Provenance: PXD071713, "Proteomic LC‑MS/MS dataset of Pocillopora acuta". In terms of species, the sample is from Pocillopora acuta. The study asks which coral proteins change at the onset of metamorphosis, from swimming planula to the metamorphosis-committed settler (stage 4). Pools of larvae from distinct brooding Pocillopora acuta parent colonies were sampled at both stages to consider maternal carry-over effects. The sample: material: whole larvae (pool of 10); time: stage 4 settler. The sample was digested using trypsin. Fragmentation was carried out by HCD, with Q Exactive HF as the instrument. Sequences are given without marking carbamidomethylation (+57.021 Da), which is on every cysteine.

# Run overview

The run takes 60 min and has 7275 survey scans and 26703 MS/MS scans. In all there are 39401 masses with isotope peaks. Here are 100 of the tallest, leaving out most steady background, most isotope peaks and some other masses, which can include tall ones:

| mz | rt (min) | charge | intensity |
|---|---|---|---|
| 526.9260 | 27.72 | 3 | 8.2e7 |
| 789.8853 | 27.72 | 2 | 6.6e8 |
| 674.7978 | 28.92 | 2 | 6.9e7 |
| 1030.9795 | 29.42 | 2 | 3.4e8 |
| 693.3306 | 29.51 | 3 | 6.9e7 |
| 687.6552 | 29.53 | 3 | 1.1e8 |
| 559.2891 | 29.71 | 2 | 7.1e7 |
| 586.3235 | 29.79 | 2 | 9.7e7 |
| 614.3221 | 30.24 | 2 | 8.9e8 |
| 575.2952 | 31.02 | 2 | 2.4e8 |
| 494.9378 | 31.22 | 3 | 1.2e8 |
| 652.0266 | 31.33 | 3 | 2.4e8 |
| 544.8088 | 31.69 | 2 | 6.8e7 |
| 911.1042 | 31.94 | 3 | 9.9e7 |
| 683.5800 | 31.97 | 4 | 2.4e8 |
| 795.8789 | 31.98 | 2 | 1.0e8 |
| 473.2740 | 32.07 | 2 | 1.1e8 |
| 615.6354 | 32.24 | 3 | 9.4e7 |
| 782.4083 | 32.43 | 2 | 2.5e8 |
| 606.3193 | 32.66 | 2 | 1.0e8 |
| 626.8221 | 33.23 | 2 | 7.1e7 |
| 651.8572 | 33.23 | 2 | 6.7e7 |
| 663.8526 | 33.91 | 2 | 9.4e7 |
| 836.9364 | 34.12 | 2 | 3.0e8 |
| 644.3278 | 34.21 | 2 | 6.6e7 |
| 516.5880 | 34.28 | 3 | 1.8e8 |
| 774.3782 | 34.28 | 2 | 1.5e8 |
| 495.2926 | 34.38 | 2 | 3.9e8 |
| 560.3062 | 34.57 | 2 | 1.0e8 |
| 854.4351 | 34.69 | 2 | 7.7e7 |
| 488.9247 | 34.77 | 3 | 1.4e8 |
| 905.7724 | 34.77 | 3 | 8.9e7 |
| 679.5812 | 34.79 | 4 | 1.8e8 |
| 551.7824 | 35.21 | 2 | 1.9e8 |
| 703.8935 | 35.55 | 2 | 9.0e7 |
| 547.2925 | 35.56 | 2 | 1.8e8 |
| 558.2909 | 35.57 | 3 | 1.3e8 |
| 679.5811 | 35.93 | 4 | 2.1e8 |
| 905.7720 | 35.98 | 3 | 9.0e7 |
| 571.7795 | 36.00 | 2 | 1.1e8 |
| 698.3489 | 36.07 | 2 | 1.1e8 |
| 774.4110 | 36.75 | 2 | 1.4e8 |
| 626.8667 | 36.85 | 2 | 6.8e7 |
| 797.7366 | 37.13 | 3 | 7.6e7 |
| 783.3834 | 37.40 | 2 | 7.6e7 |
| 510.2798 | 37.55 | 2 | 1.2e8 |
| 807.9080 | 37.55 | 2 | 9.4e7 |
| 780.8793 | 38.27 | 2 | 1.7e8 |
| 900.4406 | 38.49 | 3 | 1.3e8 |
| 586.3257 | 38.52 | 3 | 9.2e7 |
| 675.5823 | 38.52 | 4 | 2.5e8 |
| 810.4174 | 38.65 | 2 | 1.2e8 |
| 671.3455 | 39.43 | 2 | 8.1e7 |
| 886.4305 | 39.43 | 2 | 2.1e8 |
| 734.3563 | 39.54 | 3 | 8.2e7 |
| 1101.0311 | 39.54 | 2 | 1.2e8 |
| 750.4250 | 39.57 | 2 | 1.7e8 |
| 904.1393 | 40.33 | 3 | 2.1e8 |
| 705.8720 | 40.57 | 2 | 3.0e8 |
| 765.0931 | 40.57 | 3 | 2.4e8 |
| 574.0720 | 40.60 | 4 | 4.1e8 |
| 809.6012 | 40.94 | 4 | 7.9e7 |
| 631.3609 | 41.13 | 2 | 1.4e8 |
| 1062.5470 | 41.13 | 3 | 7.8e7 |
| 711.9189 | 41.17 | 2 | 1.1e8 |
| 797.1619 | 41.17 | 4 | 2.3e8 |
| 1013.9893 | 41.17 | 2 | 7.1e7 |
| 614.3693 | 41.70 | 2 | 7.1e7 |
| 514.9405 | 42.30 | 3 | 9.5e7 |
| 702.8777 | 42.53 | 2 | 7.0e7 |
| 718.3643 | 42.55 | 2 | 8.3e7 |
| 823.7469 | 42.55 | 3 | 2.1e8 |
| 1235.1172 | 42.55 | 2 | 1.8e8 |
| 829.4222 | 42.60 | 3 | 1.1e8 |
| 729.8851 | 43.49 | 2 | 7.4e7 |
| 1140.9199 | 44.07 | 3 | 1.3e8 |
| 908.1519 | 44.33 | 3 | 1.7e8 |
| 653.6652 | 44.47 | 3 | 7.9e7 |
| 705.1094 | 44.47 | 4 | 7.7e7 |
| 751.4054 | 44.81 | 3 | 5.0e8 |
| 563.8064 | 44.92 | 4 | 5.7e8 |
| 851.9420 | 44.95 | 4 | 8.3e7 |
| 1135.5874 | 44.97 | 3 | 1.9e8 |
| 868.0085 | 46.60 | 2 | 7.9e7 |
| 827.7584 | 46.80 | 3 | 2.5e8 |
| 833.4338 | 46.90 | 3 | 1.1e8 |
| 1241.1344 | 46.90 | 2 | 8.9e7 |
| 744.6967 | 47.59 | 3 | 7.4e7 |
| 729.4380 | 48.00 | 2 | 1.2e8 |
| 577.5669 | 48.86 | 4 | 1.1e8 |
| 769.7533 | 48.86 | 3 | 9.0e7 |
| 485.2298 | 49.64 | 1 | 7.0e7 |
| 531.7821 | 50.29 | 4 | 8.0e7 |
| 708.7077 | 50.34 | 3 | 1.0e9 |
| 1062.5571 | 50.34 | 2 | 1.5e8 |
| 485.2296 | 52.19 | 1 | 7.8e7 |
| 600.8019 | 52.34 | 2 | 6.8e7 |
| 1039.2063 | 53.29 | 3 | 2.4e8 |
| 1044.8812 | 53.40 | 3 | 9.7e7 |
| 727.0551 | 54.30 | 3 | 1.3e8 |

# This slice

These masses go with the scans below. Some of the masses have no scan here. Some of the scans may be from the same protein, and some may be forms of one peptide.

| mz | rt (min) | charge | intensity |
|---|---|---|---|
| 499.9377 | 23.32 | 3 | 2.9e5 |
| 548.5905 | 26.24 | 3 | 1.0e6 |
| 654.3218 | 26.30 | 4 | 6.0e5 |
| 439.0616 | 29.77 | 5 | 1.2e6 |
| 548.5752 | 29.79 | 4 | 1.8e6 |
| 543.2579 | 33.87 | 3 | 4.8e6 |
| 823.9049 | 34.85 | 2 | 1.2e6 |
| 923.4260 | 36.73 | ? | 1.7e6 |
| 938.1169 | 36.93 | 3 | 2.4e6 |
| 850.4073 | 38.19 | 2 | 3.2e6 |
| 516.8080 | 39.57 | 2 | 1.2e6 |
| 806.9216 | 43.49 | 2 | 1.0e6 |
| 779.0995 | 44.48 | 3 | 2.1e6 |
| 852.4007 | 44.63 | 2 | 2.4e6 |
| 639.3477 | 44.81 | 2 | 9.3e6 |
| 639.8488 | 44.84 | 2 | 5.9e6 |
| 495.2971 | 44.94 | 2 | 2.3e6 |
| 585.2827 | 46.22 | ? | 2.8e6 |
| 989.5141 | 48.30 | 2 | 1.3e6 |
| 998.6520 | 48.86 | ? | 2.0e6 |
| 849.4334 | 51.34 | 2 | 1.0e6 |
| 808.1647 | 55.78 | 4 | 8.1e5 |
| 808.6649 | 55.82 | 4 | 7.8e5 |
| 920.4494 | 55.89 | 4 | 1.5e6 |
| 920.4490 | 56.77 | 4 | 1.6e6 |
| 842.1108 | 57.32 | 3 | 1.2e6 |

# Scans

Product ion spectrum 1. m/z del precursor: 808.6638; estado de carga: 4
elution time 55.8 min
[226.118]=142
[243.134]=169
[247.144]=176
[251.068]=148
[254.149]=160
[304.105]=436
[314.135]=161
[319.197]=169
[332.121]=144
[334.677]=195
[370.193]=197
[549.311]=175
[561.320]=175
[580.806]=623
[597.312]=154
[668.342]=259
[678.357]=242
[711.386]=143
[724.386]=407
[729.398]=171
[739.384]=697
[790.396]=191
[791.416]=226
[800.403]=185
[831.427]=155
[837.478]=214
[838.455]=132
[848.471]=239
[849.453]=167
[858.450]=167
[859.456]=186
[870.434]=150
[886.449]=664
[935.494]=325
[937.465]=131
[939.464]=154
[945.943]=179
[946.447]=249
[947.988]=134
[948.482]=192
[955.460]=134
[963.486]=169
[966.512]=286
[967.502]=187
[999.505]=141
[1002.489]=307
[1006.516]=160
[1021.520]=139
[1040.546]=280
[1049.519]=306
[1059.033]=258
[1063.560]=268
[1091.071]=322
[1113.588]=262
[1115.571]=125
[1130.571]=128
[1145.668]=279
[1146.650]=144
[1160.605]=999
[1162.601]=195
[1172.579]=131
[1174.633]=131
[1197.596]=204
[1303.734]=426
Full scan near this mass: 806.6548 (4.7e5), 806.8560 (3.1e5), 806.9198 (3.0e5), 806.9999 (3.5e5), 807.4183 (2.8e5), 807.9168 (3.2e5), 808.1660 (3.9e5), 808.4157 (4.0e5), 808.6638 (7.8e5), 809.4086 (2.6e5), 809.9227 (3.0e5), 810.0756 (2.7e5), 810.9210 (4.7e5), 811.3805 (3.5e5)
Peptide matches:
1) SGRPQAAAFYTGQVGFHDLLFEIYELTAK isolated at M+2 (near certain)
Source protein: Ribosomal protein S9 (pdam_00003971, A0A3M6TDY7, Pocillopora damicornis)
Interpreted peaks: 319.197 [y3], 334.677 [b7(2+)], 370.193 [b8(2+)], 561.320 [y5], 597.312 [b6], 668.342 [b7], 711.386 [a8], 724.386 [y6], 739.384 [b8], 837.478 [y7], 886.449 [b9], 945.943 [b18(2+)], 946.447 [b18(2+) 13C], 947.988 [y16(2+)], 948.482 [y16(2+) 13C], 966.512 [y8], 1002.489 [b19(2+)], 1021.520 [a10], 1040.546 [y18(2+)], 1049.519 [b10], 1059.033 [b20(2+)], 1091.071 [y19(2+)], 1113.588 [y9], 1172.579 [y20(2+)]

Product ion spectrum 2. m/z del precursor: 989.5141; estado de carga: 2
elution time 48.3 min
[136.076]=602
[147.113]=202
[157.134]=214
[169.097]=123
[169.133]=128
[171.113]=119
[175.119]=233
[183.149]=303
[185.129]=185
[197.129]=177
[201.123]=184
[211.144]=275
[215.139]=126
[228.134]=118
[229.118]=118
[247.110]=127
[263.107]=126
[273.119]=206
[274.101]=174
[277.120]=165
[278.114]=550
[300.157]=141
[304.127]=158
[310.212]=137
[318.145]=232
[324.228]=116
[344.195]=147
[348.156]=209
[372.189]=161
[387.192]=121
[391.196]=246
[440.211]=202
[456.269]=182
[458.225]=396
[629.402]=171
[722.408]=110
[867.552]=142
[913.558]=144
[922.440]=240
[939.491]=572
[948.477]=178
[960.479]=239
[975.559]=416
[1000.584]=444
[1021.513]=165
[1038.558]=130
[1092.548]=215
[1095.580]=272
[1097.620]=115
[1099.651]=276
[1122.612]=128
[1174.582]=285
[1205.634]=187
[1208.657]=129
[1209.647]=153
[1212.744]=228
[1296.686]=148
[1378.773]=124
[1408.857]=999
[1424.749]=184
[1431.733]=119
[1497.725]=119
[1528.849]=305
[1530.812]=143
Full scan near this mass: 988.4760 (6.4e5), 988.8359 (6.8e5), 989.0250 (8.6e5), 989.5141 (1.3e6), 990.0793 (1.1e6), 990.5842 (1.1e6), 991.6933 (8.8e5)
Peptide matches:
1) FEAVVSGLPEPEIEWFK isolated at M+1 (toss-up)
Source protein: a variant or close relative of Non-specific serine/threonine protein kinase (PMEA_00026703, A0AAU9XLQ0, Pocillopora meandrina), if the peptide is right
Interpreted peaks: 147.113 [y1], 277.120 [b2], 348.156 [b3], 948.477 [y7], 1174.582 [y9], 1431.733 [y12], 1497.725 [b14], 1530.812 [y13]

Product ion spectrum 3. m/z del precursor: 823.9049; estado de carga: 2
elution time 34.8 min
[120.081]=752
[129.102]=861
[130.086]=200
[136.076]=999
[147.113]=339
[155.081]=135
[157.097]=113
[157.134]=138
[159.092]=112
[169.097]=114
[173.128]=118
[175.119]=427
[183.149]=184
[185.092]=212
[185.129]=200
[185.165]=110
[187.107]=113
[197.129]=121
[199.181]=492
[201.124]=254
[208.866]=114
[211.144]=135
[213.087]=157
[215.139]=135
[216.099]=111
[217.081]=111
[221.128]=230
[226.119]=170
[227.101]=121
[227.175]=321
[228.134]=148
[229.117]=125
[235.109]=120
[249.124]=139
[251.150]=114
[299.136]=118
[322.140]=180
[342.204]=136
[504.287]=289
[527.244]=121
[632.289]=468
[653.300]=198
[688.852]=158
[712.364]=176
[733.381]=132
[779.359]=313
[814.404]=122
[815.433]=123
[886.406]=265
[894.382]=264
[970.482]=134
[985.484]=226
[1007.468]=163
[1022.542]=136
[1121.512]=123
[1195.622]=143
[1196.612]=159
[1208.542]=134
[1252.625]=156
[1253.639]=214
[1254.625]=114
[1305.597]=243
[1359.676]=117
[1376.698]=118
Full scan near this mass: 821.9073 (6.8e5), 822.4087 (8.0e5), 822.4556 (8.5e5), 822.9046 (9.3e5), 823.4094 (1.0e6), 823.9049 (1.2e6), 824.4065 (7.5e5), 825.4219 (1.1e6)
Peptide matches:
1) LLDPSNLDFPADSDK (very likely)
Source protein: Peptidylglycine monooxygenase (pdam_00000832, A0A3M6TVA5, Pocillopora damicornis)
Interpreted peaks: 120.081 [imm. F], 129.102 [y1-18], 130.086 [y1-17], 147.113 [y1], 199.181 [a2], 227.175 [b2], 299.136 [int(PSN)], 342.204 [b3], 527.244 [int(PSNLD)], 632.289 [y6], 653.300 [y12(2+)], 779.359 [y7], 894.382 [y8], 1007.468 [y9], 1121.512 [y10], 1208.542 [y11], 1305.597 [y12]

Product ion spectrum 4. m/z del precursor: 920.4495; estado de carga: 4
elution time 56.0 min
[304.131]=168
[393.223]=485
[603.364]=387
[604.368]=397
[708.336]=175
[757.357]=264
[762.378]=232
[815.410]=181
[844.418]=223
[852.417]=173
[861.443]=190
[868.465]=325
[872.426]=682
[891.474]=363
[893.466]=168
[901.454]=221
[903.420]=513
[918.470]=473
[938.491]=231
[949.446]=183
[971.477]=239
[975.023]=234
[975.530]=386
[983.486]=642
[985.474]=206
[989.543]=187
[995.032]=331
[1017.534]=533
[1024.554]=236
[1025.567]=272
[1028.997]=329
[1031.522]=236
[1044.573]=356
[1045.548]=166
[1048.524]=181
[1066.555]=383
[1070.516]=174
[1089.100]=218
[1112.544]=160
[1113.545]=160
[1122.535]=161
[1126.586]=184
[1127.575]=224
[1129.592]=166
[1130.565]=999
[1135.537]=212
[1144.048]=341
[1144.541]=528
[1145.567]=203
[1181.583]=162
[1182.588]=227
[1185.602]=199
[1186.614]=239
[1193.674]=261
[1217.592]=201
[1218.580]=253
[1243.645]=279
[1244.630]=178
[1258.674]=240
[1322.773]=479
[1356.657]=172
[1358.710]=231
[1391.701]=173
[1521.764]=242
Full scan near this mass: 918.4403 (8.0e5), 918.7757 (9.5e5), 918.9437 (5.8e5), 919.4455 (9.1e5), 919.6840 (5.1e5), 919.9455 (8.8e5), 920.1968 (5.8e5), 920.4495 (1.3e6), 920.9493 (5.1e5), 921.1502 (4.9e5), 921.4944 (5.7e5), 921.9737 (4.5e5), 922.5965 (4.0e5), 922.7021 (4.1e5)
Peptide matches:
1) DKPIFTAQFHPEAFGGPTDTEFLFDTFM[Oxidation]NLVK isolated at M+2 (very likely)
Source protein: carbamoyl-phosphate synthase (ammonia) (pdam_00005279, A0A3M6TSM5, Pocillopora damicornis)
Interpreted peaks: 815.410 [b14(2+)], 868.465 [y7], 872.426 [b16(2+)], 971.477 [b18(2+)], 983.486 [y8], 1028.997 [b19(2+)], 1031.522 [b9-17], 1066.555 [y9-64], 1070.516 [b20-18(2+)], 1112.544 [y9-18], 1113.545 [y9-17], 1130.565 [y9], 1135.537 [b21-17(2+)], 1144.048 [b21(2+)], 1144.541 [b30(3+)], 1185.602 [b10], 1186.614 [b10 13C], 1217.592 [b22(2+)], 1243.645 [y10]

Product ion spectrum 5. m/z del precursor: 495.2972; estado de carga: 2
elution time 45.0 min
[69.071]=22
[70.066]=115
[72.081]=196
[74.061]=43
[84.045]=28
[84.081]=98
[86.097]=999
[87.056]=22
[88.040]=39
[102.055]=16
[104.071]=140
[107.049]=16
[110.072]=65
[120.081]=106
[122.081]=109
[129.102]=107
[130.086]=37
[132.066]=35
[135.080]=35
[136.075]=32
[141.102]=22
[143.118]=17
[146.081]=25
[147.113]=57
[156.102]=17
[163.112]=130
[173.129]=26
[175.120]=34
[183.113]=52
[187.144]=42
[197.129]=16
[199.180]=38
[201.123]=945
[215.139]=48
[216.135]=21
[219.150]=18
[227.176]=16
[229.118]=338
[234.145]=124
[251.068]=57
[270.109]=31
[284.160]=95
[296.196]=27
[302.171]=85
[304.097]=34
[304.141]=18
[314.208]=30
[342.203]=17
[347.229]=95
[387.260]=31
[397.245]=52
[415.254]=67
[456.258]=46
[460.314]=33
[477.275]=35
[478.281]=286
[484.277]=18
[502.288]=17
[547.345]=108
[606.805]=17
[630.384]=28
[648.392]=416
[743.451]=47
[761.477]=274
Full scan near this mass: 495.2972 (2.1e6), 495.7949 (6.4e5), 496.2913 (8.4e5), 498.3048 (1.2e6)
Peptide matches:
1) DLITSLLSK (near certain)
Source protein: Non-specific serine/threonine protein kinase (PMEA_00026703, A0AAU9XLQ0, Pocillopora meandrina)
Interpreted peaks: 74.061 [imm. T], 84.081 [imm. K-17], 86.097 [imm. L/I], 88.040 [a1], 129.102 [y1-18], 130.086 [y1-17], 147.113 [y1], 187.144 [int(IT-28)], 197.129 [int(IT-18)], 199.180 [int(LI-28)], 201.123 [a2], 215.139 [int(IT)], 216.135 [y2-18], 227.176 [int(LI)], 229.118 [b2], 234.145 [y2], 284.160 [int(ITS-18)], 302.171 [int(ITS)], 314.208 [a3], 342.203 [b3], 347.229 [y3], 415.254 [int(LITS)], 460.314 [y4], 547.345 [y5], 630.384 [y6-18], 648.392 [y6], 761.477 [y7]

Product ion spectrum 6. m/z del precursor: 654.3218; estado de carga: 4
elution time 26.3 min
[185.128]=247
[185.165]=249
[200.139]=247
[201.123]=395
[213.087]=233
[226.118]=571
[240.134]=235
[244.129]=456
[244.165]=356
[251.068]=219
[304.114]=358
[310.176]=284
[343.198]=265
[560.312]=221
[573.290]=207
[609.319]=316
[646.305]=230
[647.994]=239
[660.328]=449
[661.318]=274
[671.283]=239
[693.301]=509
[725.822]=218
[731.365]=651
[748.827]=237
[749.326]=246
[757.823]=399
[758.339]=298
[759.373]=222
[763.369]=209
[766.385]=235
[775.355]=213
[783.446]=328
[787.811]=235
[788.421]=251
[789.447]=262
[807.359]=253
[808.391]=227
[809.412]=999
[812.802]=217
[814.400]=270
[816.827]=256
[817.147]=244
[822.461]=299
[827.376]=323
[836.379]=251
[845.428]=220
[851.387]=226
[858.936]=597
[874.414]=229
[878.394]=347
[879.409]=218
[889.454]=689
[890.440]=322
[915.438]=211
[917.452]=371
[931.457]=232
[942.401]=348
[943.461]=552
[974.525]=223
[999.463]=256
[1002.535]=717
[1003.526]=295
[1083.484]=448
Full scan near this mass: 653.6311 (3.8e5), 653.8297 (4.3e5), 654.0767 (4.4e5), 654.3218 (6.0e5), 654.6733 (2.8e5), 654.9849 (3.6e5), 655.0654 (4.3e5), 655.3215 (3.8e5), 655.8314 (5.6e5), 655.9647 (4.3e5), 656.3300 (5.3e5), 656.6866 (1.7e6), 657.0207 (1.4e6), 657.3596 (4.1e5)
Peptide matches: unassigned

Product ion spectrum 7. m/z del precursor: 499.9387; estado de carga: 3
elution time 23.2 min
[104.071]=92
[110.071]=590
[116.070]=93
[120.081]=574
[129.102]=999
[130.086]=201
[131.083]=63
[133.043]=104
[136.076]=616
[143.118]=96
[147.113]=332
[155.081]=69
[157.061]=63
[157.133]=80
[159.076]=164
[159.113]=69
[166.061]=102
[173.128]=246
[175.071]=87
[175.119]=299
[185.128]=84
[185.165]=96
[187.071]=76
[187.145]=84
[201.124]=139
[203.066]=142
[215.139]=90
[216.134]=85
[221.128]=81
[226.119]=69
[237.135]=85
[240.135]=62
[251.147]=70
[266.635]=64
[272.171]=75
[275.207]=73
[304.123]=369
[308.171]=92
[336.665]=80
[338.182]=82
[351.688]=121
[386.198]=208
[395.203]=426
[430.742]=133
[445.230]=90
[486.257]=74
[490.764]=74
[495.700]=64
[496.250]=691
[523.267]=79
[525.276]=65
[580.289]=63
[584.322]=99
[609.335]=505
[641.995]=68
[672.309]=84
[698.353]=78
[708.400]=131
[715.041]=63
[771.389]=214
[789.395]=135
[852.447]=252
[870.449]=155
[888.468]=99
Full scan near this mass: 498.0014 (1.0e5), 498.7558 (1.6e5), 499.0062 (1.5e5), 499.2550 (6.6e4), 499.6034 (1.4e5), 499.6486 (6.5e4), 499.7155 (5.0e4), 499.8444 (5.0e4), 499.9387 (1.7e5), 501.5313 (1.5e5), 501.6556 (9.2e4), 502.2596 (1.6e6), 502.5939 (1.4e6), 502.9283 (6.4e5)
Peptide matches:
1) VHAHSLGSVITGYR isolated at M+1 (near certain)
Source protein: Peptidylglycine monooxygenase (pdam_00000832, A0A3M6TVA5, Pocillopora damicornis)
Interpreted peaks: 110.071 [imm. H], 131.083 [int(TG-28)], 136.076 [imm. Y], 159.076 [int(TG)], 173.128 [int(SL-28)], 175.119 [y1], 187.145 [int(IT-28)], 201.124 [int(SL)], 215.139 [int(IT)], 237.135 [b2], 266.635 [b5(2+)], 308.171 [b3], 338.182 [y2], 351.688 [b7(2+)], 386.198 [b8-18(2+)], 395.203 [y3], 445.230 [b4], 496.250 [y4], 609.335 [y5], 708.400 [y6], 771.389 [b8-18], 789.395 [b8], 870.449 [b9-18], 888.468 [b9]

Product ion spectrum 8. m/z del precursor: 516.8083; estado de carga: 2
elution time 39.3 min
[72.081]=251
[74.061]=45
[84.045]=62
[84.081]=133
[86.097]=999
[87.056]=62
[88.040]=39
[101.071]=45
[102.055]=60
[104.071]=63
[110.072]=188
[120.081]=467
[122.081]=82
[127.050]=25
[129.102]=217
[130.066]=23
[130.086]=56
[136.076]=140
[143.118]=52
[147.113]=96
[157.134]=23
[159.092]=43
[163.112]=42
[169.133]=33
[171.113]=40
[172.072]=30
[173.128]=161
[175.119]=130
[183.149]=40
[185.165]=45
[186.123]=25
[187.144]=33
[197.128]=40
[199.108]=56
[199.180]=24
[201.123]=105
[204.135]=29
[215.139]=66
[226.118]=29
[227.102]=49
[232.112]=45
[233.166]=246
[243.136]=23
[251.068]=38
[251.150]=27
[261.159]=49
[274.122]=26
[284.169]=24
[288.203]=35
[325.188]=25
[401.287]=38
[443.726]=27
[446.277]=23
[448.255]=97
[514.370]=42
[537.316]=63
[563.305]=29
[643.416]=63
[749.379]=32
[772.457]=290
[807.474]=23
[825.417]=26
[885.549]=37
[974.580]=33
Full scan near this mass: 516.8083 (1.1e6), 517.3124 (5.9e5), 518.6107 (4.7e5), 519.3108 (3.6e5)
Peptide matches:
1) FIEELLIR (near certain)
Source protein: Non-specific serine/threonine protein kinase (PMEA_00026703, A0AAU9XLQ0, Pocillopora meandrina)
Interpreted peaks: 84.045 [imm. E-18], 86.097 [imm. L/I], 102.055 [imm. E], 120.081 [imm. F], 175.119 [y1], 215.139 [int(IE-28)], 233.166 [a2], 243.136 [int(IE)], 261.159 [b2], 288.203 [y2], 401.287 [y3], 514.370 [y4], 643.416 [y5], 772.457 [y6], 885.549 [y7]

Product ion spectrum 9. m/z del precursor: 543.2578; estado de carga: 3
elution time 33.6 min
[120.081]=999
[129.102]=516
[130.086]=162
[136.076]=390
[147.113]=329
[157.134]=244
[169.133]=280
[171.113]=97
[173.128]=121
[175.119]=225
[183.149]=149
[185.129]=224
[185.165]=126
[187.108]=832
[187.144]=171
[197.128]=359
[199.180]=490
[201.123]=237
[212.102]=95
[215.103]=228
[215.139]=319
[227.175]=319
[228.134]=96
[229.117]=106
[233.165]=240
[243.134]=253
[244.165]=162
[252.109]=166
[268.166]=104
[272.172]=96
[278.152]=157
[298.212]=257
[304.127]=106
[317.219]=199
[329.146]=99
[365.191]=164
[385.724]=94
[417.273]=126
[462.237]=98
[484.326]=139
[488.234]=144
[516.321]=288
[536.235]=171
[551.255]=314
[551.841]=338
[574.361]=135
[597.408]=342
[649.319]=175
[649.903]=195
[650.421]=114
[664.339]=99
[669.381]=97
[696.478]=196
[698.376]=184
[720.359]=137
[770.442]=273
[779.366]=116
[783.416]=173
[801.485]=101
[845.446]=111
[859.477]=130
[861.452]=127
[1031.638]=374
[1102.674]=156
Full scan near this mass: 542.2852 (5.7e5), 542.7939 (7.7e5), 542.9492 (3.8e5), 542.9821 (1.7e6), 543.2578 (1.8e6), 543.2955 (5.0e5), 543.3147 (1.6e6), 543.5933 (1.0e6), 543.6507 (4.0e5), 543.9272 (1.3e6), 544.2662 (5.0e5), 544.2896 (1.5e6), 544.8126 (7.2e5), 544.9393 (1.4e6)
Peptide matches:
1) NHIADIDEAIEEMK (very likely)
Source protein: Transcriptional coactivator p15 (PC4) C-terminal domain-containing protein (pdam_00015018, A0A3M6T5T5, Pocillopora damicornis)
Interpreted peaks: 129.102 [y1-18], 130.086 [y1-17], 147.113 [y1], 252.109 [b2], 278.152 [y2], 365.191 [b3], 536.235 [y4], 551.255 [b5], 649.319 [y5], 664.339 [b6], 720.359 [y6], 779.366 [b7]

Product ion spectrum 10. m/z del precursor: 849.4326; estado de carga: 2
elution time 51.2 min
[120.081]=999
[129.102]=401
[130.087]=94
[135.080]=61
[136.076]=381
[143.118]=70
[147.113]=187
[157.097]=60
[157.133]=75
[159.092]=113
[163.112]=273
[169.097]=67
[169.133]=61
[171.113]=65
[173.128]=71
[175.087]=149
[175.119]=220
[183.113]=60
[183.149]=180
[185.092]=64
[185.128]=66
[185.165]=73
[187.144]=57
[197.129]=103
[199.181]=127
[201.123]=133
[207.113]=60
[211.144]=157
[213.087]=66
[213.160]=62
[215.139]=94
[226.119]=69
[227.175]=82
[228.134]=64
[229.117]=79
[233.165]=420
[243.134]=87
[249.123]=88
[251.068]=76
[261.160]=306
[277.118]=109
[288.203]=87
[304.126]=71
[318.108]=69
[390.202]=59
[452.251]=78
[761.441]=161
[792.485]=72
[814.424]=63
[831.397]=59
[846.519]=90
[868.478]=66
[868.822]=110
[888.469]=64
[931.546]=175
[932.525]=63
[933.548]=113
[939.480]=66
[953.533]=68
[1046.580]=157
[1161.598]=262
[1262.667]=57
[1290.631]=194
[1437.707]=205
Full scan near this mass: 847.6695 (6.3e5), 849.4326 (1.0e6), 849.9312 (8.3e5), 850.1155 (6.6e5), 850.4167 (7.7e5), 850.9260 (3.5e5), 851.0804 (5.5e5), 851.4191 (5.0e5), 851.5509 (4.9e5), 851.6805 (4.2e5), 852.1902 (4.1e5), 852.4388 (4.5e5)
Peptide matches:
1) FLFEDDGLCSLLIR (near certain)
Source protein: Non-specific serine/threonine protein kinase (PMEA_00026703, A0AAU9XLQ0, Pocillopora meandrina)
Interpreted peaks: 120.081 [imm. F], 175.119 [y1], 233.165 [a2], 261.160 [b2], 288.203 [y2], 390.202 [int(LFE)], 761.441 [y6], 931.546 [y8], 1046.580 [y9], 1161.598 [y10], 1290.631 [y11], 1437.707 [y12]

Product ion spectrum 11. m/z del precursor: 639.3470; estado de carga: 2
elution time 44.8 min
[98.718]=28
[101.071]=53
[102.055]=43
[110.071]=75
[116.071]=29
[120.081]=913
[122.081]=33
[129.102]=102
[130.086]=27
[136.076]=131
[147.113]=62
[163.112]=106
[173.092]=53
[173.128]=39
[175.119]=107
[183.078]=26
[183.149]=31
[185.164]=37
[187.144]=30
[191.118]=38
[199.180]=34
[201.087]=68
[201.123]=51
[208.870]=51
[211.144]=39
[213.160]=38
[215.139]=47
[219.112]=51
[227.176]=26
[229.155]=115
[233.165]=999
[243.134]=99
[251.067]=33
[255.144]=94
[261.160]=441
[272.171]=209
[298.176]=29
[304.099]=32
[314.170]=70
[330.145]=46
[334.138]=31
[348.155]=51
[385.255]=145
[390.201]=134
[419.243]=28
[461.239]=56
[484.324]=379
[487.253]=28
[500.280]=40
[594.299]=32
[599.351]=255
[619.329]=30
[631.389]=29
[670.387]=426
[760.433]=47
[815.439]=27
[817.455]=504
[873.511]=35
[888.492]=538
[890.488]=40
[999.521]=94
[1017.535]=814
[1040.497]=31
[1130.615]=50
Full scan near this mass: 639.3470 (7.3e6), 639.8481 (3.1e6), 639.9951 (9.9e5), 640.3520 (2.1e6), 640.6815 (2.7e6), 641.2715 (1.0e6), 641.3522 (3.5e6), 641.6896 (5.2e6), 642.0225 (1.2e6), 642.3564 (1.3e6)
Peptide matches:
1) FLEAFADVLPR (near certain)
Source protein: Uncharacterized protein (pdam_00016526, A0A3M6UHT6, Pocillopora damicornis)
Interpreted peaks: 102.055 [imm. E], 120.081 [imm. F], 173.092 [int(EA-28)], 175.119 [y1], 183.078 [int(EA-18)], 183.149 [int(LP-28)], 185.164 [int(VL-28)], 191.118 [int(AF-28)], 201.087 [int(EA)], 211.144 [int(LP)], 213.160 [int(VL)], 215.139 [int(LE-28)], 219.112 [int(AF)], 233.165 [a2], 243.134 [int(LE)], 255.144 [y2-17], 261.160 [b2], 272.171 [y2], 314.170 [int(LEA)], 330.145 [int(EAF-18)], 334.138 [int(FAD)], 348.155 [int(EAF)], 385.255 [y3], 390.201 [b3], 461.239 [b4], 484.324 [y4], 599.351 [y5], 670.387 [y6], 817.455 [y7], 888.492 [y8], 999.521 [y9-18], 1017.535 [y9], 1130.615 [y10]

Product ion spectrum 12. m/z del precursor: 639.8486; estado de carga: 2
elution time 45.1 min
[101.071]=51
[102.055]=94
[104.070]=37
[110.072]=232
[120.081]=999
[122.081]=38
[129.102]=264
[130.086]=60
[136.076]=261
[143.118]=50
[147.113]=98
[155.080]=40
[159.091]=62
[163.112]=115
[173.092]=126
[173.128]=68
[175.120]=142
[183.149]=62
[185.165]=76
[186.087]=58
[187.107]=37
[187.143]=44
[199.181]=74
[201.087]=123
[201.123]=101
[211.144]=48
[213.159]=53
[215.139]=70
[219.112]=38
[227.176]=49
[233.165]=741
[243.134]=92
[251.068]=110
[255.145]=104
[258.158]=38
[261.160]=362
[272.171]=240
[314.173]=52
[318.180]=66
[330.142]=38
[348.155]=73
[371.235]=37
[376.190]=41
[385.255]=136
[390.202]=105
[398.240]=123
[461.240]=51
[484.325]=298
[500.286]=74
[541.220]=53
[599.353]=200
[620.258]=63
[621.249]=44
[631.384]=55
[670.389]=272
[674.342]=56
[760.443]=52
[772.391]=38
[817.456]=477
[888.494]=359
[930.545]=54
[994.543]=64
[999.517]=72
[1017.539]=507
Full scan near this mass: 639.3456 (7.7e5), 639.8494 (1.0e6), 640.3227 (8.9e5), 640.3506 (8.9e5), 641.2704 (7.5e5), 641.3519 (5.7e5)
Peptide matches:
1) FLEAFADVLPR isolated at M+1 (near certain)
Source protein: Uncharacterized protein (pdam_00016526, A0A3M6UHT6, Pocillopora damicornis)
Interpreted peaks: 102.055 [imm. E], 120.081 [imm. F], 173.092 [int(EA-28)], 175.120 [y1], 183.149 [int(LP-28)], 185.165 [int(VL-28)], 201.087 [int(EA)], 211.144 [int(LP)], 213.159 [int(VL)], 215.139 [int(LE-28)], 219.112 [int(AF)], 233.165 [a2], 243.134 [int(LE)], 255.145 [y2-17], 261.160 [b2], 272.171 [y2], 314.173 [int(LEA)], 348.155 [int(EAF)], 385.255 [y3], 390.202 [b3], 461.240 [b4], 484.325 [y4], 599.353 [y5], 670.389 [y6], 817.456 [y7], 888.494 [y8], 1017.539 [y9]

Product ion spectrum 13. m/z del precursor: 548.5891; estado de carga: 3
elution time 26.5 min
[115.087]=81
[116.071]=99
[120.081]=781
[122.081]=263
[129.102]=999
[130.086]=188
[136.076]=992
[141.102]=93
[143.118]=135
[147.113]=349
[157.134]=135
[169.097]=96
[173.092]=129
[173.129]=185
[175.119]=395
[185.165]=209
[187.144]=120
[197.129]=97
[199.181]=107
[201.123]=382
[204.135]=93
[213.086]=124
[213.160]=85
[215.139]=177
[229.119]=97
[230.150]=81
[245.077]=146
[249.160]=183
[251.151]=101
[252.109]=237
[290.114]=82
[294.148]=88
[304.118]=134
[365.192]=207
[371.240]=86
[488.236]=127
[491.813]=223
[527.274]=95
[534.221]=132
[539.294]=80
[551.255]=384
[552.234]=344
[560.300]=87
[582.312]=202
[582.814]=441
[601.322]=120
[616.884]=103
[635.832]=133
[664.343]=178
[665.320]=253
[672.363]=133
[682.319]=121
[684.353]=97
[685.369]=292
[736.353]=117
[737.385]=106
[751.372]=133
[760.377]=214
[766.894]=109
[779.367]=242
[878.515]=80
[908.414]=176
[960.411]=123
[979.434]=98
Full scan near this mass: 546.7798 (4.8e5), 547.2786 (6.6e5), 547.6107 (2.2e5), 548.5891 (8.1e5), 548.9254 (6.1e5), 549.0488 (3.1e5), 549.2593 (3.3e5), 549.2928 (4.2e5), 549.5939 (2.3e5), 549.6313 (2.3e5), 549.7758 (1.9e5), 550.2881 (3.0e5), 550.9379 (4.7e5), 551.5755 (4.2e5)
Against scan 9, this peptide measures about 15.99 Da heavier. Shared peaks include scan 9's b2, b3, b5, b6, b7 and y1. Moved by the same mass: scan 9's y2 to 294.148, y4 to 552.234, y5 to 665.320, y6 to 736.353.
Peptide matches:
1) NHIADIDEAIEEM[Oxidation]K (near certain)
Source protein: Transcriptional coactivator p15 (PC4) C-terminal domain-containing protein (pdam_00015018, A0A3M6T5T5, Pocillopora damicornis)
Interpreted peaks: 129.102 [y1-18], 130.086 [y1-17], 147.113 [y1], 230.150 [y2-64], 252.109 [b2], 294.148 [y2], 365.192 [b3], 488.236 [y4-64], 534.221 [y4-18], 551.255 [b5], 552.234 [y4], 601.322 [y5-64], 664.343 [b6], 665.320 [y5], 736.353 [y6], 751.372 [a7], 779.367 [b7], 908.414 [b8], 979.434 [b9]

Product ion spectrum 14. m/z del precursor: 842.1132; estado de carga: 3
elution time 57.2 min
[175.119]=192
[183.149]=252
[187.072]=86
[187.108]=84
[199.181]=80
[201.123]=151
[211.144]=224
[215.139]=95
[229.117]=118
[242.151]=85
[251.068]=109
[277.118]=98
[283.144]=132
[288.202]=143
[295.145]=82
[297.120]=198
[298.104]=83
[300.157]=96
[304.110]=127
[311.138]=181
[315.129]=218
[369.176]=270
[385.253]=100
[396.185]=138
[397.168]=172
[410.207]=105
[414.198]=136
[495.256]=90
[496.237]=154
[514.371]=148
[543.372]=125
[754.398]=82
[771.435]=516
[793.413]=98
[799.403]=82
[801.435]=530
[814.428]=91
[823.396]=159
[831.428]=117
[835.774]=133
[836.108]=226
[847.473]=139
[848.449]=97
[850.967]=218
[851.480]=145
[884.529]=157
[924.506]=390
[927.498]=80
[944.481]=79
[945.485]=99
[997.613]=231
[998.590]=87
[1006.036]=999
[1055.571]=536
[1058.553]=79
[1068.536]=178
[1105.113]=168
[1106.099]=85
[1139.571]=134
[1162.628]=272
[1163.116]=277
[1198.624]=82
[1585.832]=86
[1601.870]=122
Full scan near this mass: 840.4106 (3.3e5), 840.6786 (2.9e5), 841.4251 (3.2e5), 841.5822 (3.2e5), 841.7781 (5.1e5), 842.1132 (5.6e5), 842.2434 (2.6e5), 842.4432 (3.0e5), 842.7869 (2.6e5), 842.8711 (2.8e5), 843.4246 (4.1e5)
Peptide matches:
1) QADVVYFVPITEQFVEDVIRR isolated at M+1 (very likely)
Source protein: carbamoyl-phosphate synthase (ammonia) (pdam_00005279, A0A3M6TSM5, Pocillopora damicornis)
Interpreted peaks: 175.119 [y1], 183.149 [int(PI-28)], 187.072 [int(AD)], 201.123 [int(VE-28)], 211.144 [int(PI)], 215.139 [int(IT)], 229.117 [int(VE)], 283.144 [int(YF-28)], 297.120 [b3-18], 298.104 [b3-17], 311.138 [int(YF)], 315.129 [b3], 396.185 [b4-18], 397.168 [b4-17], 410.207 [int(VYF)], 414.198 [b4], 495.256 [b5-18], 496.237 [b5-17], 543.372 [y4], 801.435 [y13(2+)], 823.396 [b7], 835.774 [precursor-18(3+)], 836.108 [precursor-17(3+)], 850.967 [y14(2+)], 924.506 [y15(2+)], 1006.036 [y16(2+)], 1055.571 [y17(2+)], 1105.113 [y18(2+)], 1162.628 [y19(2+)], 1601.870 [y13]

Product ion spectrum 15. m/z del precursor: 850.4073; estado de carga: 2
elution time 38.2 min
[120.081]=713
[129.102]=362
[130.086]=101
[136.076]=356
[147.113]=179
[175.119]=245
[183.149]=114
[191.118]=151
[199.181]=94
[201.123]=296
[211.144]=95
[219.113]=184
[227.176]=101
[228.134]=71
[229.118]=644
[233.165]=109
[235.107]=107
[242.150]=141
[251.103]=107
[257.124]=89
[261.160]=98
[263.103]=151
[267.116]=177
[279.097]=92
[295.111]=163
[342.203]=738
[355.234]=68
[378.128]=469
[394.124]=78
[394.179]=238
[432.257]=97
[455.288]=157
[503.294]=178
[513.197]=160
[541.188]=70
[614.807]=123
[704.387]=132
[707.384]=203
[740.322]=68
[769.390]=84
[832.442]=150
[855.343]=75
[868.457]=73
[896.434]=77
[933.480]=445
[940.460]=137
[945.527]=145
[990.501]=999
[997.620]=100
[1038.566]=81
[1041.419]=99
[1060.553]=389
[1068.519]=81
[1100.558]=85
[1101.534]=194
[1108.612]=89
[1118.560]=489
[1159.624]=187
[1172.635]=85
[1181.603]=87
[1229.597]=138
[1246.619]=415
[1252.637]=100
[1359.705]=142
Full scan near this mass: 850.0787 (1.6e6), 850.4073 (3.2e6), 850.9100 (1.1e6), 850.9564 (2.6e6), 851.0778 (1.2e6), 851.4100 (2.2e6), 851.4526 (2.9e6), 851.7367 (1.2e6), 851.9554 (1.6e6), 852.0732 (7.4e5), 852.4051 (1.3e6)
Peptide matches:
1) FDDYVDLQSDELLK (near certain)
Source protein: Uncharacterized protein (pdam_00016526, A0A3M6UHT6, Pocillopora damicornis)
Interpreted peaks: 120.081 [imm. F], 129.102 [y1-18], 130.086 [y1-17], 136.076 [imm. Y], 147.113 [y1], 235.107 [a2], 263.103 [b2], 378.128 [b3], 394.124 [int(DDY)], 513.197 [a4], 541.188 [b4], 704.387 [y6], 832.442 [y7], 945.527 [y8], 1060.553 [y9], 1159.624 [y10]
Likely also present: DILLQQGPEGFASAVR, charge 2, m/z 850.95; its peaks: 175.119 [y1], 229.118 [b2], 342.203 [b3], 432.257 [y4], 455.288 [b4], 503.294 [y5], 707.384 [y7], 933.480 [y9], 990.501 [y10], 1118.560 [y11], 1246.619 [y12], 1359.705 [y13]

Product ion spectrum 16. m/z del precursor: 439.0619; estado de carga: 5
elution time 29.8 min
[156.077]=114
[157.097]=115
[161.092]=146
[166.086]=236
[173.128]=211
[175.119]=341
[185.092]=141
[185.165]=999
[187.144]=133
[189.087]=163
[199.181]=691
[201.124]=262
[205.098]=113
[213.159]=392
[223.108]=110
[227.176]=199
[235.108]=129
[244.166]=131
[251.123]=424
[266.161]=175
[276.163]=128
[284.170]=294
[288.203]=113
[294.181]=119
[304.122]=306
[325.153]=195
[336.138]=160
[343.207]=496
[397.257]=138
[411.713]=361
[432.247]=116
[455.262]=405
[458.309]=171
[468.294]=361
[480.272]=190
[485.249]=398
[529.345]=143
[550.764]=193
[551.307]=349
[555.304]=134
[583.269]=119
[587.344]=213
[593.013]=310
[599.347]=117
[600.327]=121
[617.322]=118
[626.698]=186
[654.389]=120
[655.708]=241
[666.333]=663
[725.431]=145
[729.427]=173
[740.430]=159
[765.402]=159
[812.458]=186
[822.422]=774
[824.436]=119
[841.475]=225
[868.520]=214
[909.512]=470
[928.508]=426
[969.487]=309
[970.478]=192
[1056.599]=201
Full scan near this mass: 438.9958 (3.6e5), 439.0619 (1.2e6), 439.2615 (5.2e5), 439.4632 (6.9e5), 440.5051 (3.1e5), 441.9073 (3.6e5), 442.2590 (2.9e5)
Peptide matches:
1) ILSTIDRELLKPSASVALHK (near certain)
Source protein: 26S proteasome regulatory subunit 6B (pdam_00001871, A0A3M6TNI0, Pocillopora damicornis)
Interpreted peaks: 199.181 [a2], 227.176 [b2], 266.161 [y2-18], 284.170 [y2], 397.257 [y3], 455.262 [y9(2+)], 468.294 [y4], 593.013 [y16(3+)], 626.698 [y17(3+)], 654.389 [y6], 655.708 [y18(3+)], 725.431 [y7], 812.458 [y8], 909.512 [y9], 928.508 [b8]

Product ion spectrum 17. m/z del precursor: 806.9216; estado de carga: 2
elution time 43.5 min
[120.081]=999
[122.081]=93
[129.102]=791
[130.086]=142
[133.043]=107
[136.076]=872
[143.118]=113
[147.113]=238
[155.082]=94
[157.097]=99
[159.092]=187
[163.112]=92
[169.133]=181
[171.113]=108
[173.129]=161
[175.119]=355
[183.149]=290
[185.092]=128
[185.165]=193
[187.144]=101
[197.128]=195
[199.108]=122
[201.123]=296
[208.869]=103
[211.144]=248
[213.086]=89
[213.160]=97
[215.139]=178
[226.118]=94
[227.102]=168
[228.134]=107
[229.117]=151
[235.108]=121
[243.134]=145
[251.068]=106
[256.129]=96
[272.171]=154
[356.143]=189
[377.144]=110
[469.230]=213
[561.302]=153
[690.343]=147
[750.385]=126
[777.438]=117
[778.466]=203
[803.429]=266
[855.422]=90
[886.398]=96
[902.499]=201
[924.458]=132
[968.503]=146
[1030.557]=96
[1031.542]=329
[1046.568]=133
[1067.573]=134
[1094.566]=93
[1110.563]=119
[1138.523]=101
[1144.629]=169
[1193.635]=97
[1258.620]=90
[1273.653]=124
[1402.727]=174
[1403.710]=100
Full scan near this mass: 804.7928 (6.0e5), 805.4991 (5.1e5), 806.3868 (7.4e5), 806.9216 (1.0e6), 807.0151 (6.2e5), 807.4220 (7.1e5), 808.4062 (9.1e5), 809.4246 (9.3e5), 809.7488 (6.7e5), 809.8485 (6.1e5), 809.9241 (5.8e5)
Peptide matches:
1) LPEEIEVLEGDLTR (near certain)
Source protein: Non-specific serine/threonine protein kinase (PMEA_00026703, A0AAU9XLQ0, Pocillopora meandrina)
Interpreted peaks: 175.119 [y1], 183.149 [a2], 211.144 [b2], 469.230 [b4], 561.302 [y5], 690.343 [y6], 750.385 [y13(2+)], 803.429 [y7], 902.499 [y8], 1031.542 [y9], 1144.629 [y10]

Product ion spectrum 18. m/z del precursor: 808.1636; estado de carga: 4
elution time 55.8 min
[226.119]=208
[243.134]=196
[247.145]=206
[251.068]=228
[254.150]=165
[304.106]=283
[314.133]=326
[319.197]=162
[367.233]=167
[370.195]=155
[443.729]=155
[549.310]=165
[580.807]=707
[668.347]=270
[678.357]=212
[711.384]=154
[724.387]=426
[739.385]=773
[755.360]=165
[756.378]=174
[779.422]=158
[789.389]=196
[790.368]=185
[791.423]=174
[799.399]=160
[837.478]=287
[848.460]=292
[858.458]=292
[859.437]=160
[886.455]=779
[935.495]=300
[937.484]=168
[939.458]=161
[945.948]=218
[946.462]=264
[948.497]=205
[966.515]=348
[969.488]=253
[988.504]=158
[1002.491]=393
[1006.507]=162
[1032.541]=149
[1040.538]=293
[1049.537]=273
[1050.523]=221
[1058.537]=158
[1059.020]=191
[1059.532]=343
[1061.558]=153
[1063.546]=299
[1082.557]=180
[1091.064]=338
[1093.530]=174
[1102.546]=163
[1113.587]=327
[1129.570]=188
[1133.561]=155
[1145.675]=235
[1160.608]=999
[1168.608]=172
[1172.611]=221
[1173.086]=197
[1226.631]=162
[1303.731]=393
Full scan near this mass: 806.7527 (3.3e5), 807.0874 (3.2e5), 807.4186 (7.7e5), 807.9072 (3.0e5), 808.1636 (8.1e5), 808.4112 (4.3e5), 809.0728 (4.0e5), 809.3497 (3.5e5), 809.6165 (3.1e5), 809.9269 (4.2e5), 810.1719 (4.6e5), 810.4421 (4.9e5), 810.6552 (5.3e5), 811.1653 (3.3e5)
Peptide matches:
1) SGRPQAAAFYTGQVGFHDLLFEIYELTAK (very likely)
Source protein: Ribosomal protein S9 (pdam_00003971, A0A3M6TDY7, Pocillopora damicornis)
Interpreted peaks: 319.197 [y3], 370.195 [b8(2+)], 443.729 [b9(2+)], 668.347 [b7], 724.387 [y6], 739.385 [b8], 837.478 [y7], 858.458 [a9], 886.455 [b9], 945.948 [b18(2+)], 948.497 [y8-18], 966.515 [y8], 1002.491 [b19(2+)], 1040.538 [y18(2+)], 1050.523 [b20-17(2+)], 1059.020 [b20(2+)], 1082.557 [y19-17(2+)], 1091.064 [y19(2+)], 1113.587 [y9], 1172.611 [y20(2+)]

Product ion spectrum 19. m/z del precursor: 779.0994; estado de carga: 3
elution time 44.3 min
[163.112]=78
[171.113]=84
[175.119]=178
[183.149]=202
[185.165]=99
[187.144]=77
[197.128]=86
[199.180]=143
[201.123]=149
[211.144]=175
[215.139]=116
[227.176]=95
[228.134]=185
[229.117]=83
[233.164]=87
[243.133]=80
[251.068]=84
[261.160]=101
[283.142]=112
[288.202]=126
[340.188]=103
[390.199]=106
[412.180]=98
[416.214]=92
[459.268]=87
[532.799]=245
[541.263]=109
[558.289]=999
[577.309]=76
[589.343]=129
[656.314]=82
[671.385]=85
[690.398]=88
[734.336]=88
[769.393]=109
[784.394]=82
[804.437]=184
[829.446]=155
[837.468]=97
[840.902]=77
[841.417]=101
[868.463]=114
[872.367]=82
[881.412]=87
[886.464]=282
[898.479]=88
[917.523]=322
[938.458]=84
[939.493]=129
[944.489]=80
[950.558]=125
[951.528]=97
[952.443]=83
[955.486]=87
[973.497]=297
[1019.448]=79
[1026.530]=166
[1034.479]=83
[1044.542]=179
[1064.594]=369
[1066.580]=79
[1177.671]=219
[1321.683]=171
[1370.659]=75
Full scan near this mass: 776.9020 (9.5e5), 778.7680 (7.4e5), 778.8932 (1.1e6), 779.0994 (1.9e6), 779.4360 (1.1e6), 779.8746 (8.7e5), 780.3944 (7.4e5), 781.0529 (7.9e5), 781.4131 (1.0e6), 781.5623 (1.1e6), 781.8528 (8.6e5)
Peptide matches:
1) VQPSHLAAIFLLASGGTIPANEK isolated at M+1 (near certain)
Source protein: Peptidylglycine monooxygenase (pdam_00000832, A0A3M6TVA5, Pocillopora damicornis)
Interpreted peaks: 183.149 [int(IP-28)], 187.144 [int(TI-28)], 197.128 [int(TI-18)], 199.180 [int(LL-28)], 211.144 [int(IP)], 215.139 [int(TI)], 227.176 [int(LL)], 228.134 [b2], 233.164 [int(IF-28)], 261.160 [int(IF)], 283.142 [int(PAN)], 390.199 [y3], 459.268 [b9(2+)], 532.799 [b10(2+)], 541.263 [y5-17], 558.289 [y5], 577.309 [int(PSHLAA)], 589.343 [b11(2+)], 804.437 [b8], 829.446 [y8], 868.463 [y9-18], 886.464 [y9], 917.523 [b9], 955.486 [y10-18], 973.497 [y10], 1026.530 [y11-18], 1044.542 [y11], 1064.594 [b10], 1177.671 [b11]

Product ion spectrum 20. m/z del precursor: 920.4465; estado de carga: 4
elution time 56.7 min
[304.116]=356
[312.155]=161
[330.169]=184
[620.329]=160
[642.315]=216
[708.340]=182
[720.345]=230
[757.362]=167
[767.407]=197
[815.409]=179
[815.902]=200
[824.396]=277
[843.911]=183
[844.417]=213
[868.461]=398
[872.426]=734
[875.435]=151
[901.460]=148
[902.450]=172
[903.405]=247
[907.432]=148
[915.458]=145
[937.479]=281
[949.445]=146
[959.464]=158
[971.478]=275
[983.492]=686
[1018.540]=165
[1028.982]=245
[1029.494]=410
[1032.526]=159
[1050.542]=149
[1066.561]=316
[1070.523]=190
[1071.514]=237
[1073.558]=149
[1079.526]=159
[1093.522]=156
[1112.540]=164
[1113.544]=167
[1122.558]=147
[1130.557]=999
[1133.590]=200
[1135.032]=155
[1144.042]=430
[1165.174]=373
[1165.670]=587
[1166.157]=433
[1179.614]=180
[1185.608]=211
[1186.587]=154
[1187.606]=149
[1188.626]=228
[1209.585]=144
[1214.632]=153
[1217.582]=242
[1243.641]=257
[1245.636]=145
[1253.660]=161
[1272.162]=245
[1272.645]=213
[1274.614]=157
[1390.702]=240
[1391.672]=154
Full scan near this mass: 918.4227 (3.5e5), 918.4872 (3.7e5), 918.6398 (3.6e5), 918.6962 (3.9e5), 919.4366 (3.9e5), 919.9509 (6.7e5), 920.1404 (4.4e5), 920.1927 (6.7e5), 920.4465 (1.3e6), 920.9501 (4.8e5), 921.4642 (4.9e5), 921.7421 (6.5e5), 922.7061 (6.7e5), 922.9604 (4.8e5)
Peptide matches:
1) DKPIFTAQFHPEAFGGPTDTEFLFDTFM[Oxidation]NLVK isolated at M+2 (very likely)
Source protein: carbamoyl-phosphate synthase (ammonia) (pdam_00005279, A0A3M6TSM5, Pocillopora damicornis)
Interpreted peaks: 767.407 [y6], 815.409 [b14(2+)], 843.911 [b15(2+)], 844.417 [b15(2+) 13C], 868.461 [y7], 872.426 [b16(2+)], 901.460 [b8], 915.458 [precursor-18(4+)], 971.478 [b18(2+)], 983.492 [y8], 1028.982 [b19(2+)], 1066.561 [y9-64], 1070.523 [b20-18(2+)], 1079.526 [b20(2+)], 1112.540 [y9-18], 1113.544 [y9-17], 1130.557 [y9], 1135.032 [b21-18(2+)], 1144.042 [b21(2+)], 1185.608 [b10], 1217.582 [b22(2+)], 1243.641 [y10], 1390.702 [y11]

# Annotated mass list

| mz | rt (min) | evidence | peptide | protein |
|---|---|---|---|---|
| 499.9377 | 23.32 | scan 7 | VHAHSLGSVITGYR isolated at M+1 | Peptidylglycine monooxygenase (A0A3M6TVA5) |
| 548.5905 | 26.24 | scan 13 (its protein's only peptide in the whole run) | NHIADIDEAIEEM[Oxidation]K | Transcriptional coactivator p15 (PC4) C-terminal domain-containing protein (A0A3M6T5T5) (rests on one peptide) |
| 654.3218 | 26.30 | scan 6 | unlabelled | - |
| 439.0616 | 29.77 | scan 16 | ILSTIDRELLKPSASVALHK | 26S proteasome regulatory subunit 6B (A0A3M6TNI0) |
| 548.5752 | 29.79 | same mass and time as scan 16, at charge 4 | ILSTIDRELLKPSASVALHK | 26S proteasome regulatory subunit 6B (A0A3M6TNI0) |
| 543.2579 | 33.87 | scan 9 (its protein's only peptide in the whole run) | NHIADIDEAIEEMK | Transcriptional coactivator p15 (PC4) C-terminal domain-containing protein (A0A3M6T5T5) (rests on one peptide) |
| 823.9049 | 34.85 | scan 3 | LLDPSNLDFPADSDK | Peptidylglycine monooxygenase (A0A3M6TVA5) |
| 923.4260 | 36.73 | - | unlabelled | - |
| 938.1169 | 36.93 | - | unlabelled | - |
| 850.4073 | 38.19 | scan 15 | FDDYVDLQSDELLK | Uncharacterized protein (A0A3M6UHT6) |
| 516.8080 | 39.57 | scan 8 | FIEELLIR | Non-specific serine/threonine protein kinase (A0AAU9XLQ0) |
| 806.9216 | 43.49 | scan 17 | LPEEIEVLEGDLTR | Non-specific serine/threonine protein kinase (A0AAU9XLQ0) |
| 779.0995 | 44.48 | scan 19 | VQPSHLAAIFLLASGGTIPANEK isolated at M+1 | Peptidylglycine monooxygenase (A0A3M6TVA5) |
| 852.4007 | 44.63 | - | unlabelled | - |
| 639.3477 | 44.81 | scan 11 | FLEAFADVLPR | Uncharacterized protein (A0A3M6UHT6) |
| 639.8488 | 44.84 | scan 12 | FLEAFADVLPR isolated at M+1 | Uncharacterized protein (A0A3M6UHT6) |
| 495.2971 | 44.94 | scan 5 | DLITSLLSK | Non-specific serine/threonine protein kinase (A0AAU9XLQ0) |
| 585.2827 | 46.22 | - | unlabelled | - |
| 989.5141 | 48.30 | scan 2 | FEAVVSGLPEPEIEWFK isolated at M+1 (uncertain) | a variant or close relative of Non-specific serine/threonine protein kinase (A0AAU9XLQ0), if the peptide is right |
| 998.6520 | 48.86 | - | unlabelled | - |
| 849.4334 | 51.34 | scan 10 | FLFEDDGLCSLLIR | Non-specific serine/threonine protein kinase (A0AAU9XLQ0) |
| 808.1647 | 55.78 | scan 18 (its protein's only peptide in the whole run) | SGRPQAAAFYTGQVGFHDLLFEIYELTAK | Ribosomal protein S9 (A0A3M6TDY7) (rests on one peptide) |
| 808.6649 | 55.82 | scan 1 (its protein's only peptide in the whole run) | SGRPQAAAFYTGQVGFHDLLFEIYELTAK isolated at M+2 | Ribosomal protein S9 (A0A3M6TDY7) (rests on one peptide) |
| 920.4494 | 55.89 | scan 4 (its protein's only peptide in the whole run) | DKPIFTAQFHPEAFGGPTDTEFLFDTFM[Oxidation]NLVK isolated at M+2 | carbamoyl-phosphate synthase (ammonia) (A0A3M6TSM5) (rests on one peptide) |
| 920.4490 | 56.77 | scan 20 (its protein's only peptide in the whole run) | DKPIFTAQFHPEAFGGPTDTEFLFDTFM[Oxidation]NLVK isolated at M+2 | carbamoyl-phosphate synthase (ammonia) (A0A3M6TSM5) (rests on one peptide) |
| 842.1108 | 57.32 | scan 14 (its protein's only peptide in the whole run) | QADVVYFVPITEQFVEDVIRR isolated at M+1 | carbamoyl-phosphate synthase (ammonia) (A0A3M6TSM5) (rests on one peptide) |

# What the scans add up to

- Scans 3, 7 and 19: 3 peptides of Peptidylglycine monooxygenase (pdam_00000832, A0A3M6TVA5, Pocillopora damicornis). These scans cover residues 337-351, 579-601 and 624-637 of its 1088 residues.
- Scans 4, 14 and 20: 2 peptides of carbamoyl-phosphate synthase (ammonia) (pdam_00005279, A0A3M6TSM5, Pocillopora damicornis). These scans cover residues 335-366 and 444-464 of its 1247 residues.
- Scans 5, 8, 10 and 17: 4 peptides of Non-specific serine/threonine protein kinase (PMEA_00026703, A0AAU9XLQ0, Pocillopora meandrina). These scans cover residues 4424-4437, 7935-7948, 10345-10352 and 11325-11333 of its 11406 residues. Scan 2 may belong here too.
- Scans 11, 12 and 15: 2 peptides of Uncharacterized protein (pdam_00016526, A0A3M6UHT6, Pocillopora damicornis). These scans cover residues 65-75 and 91-104 of its 276 residues.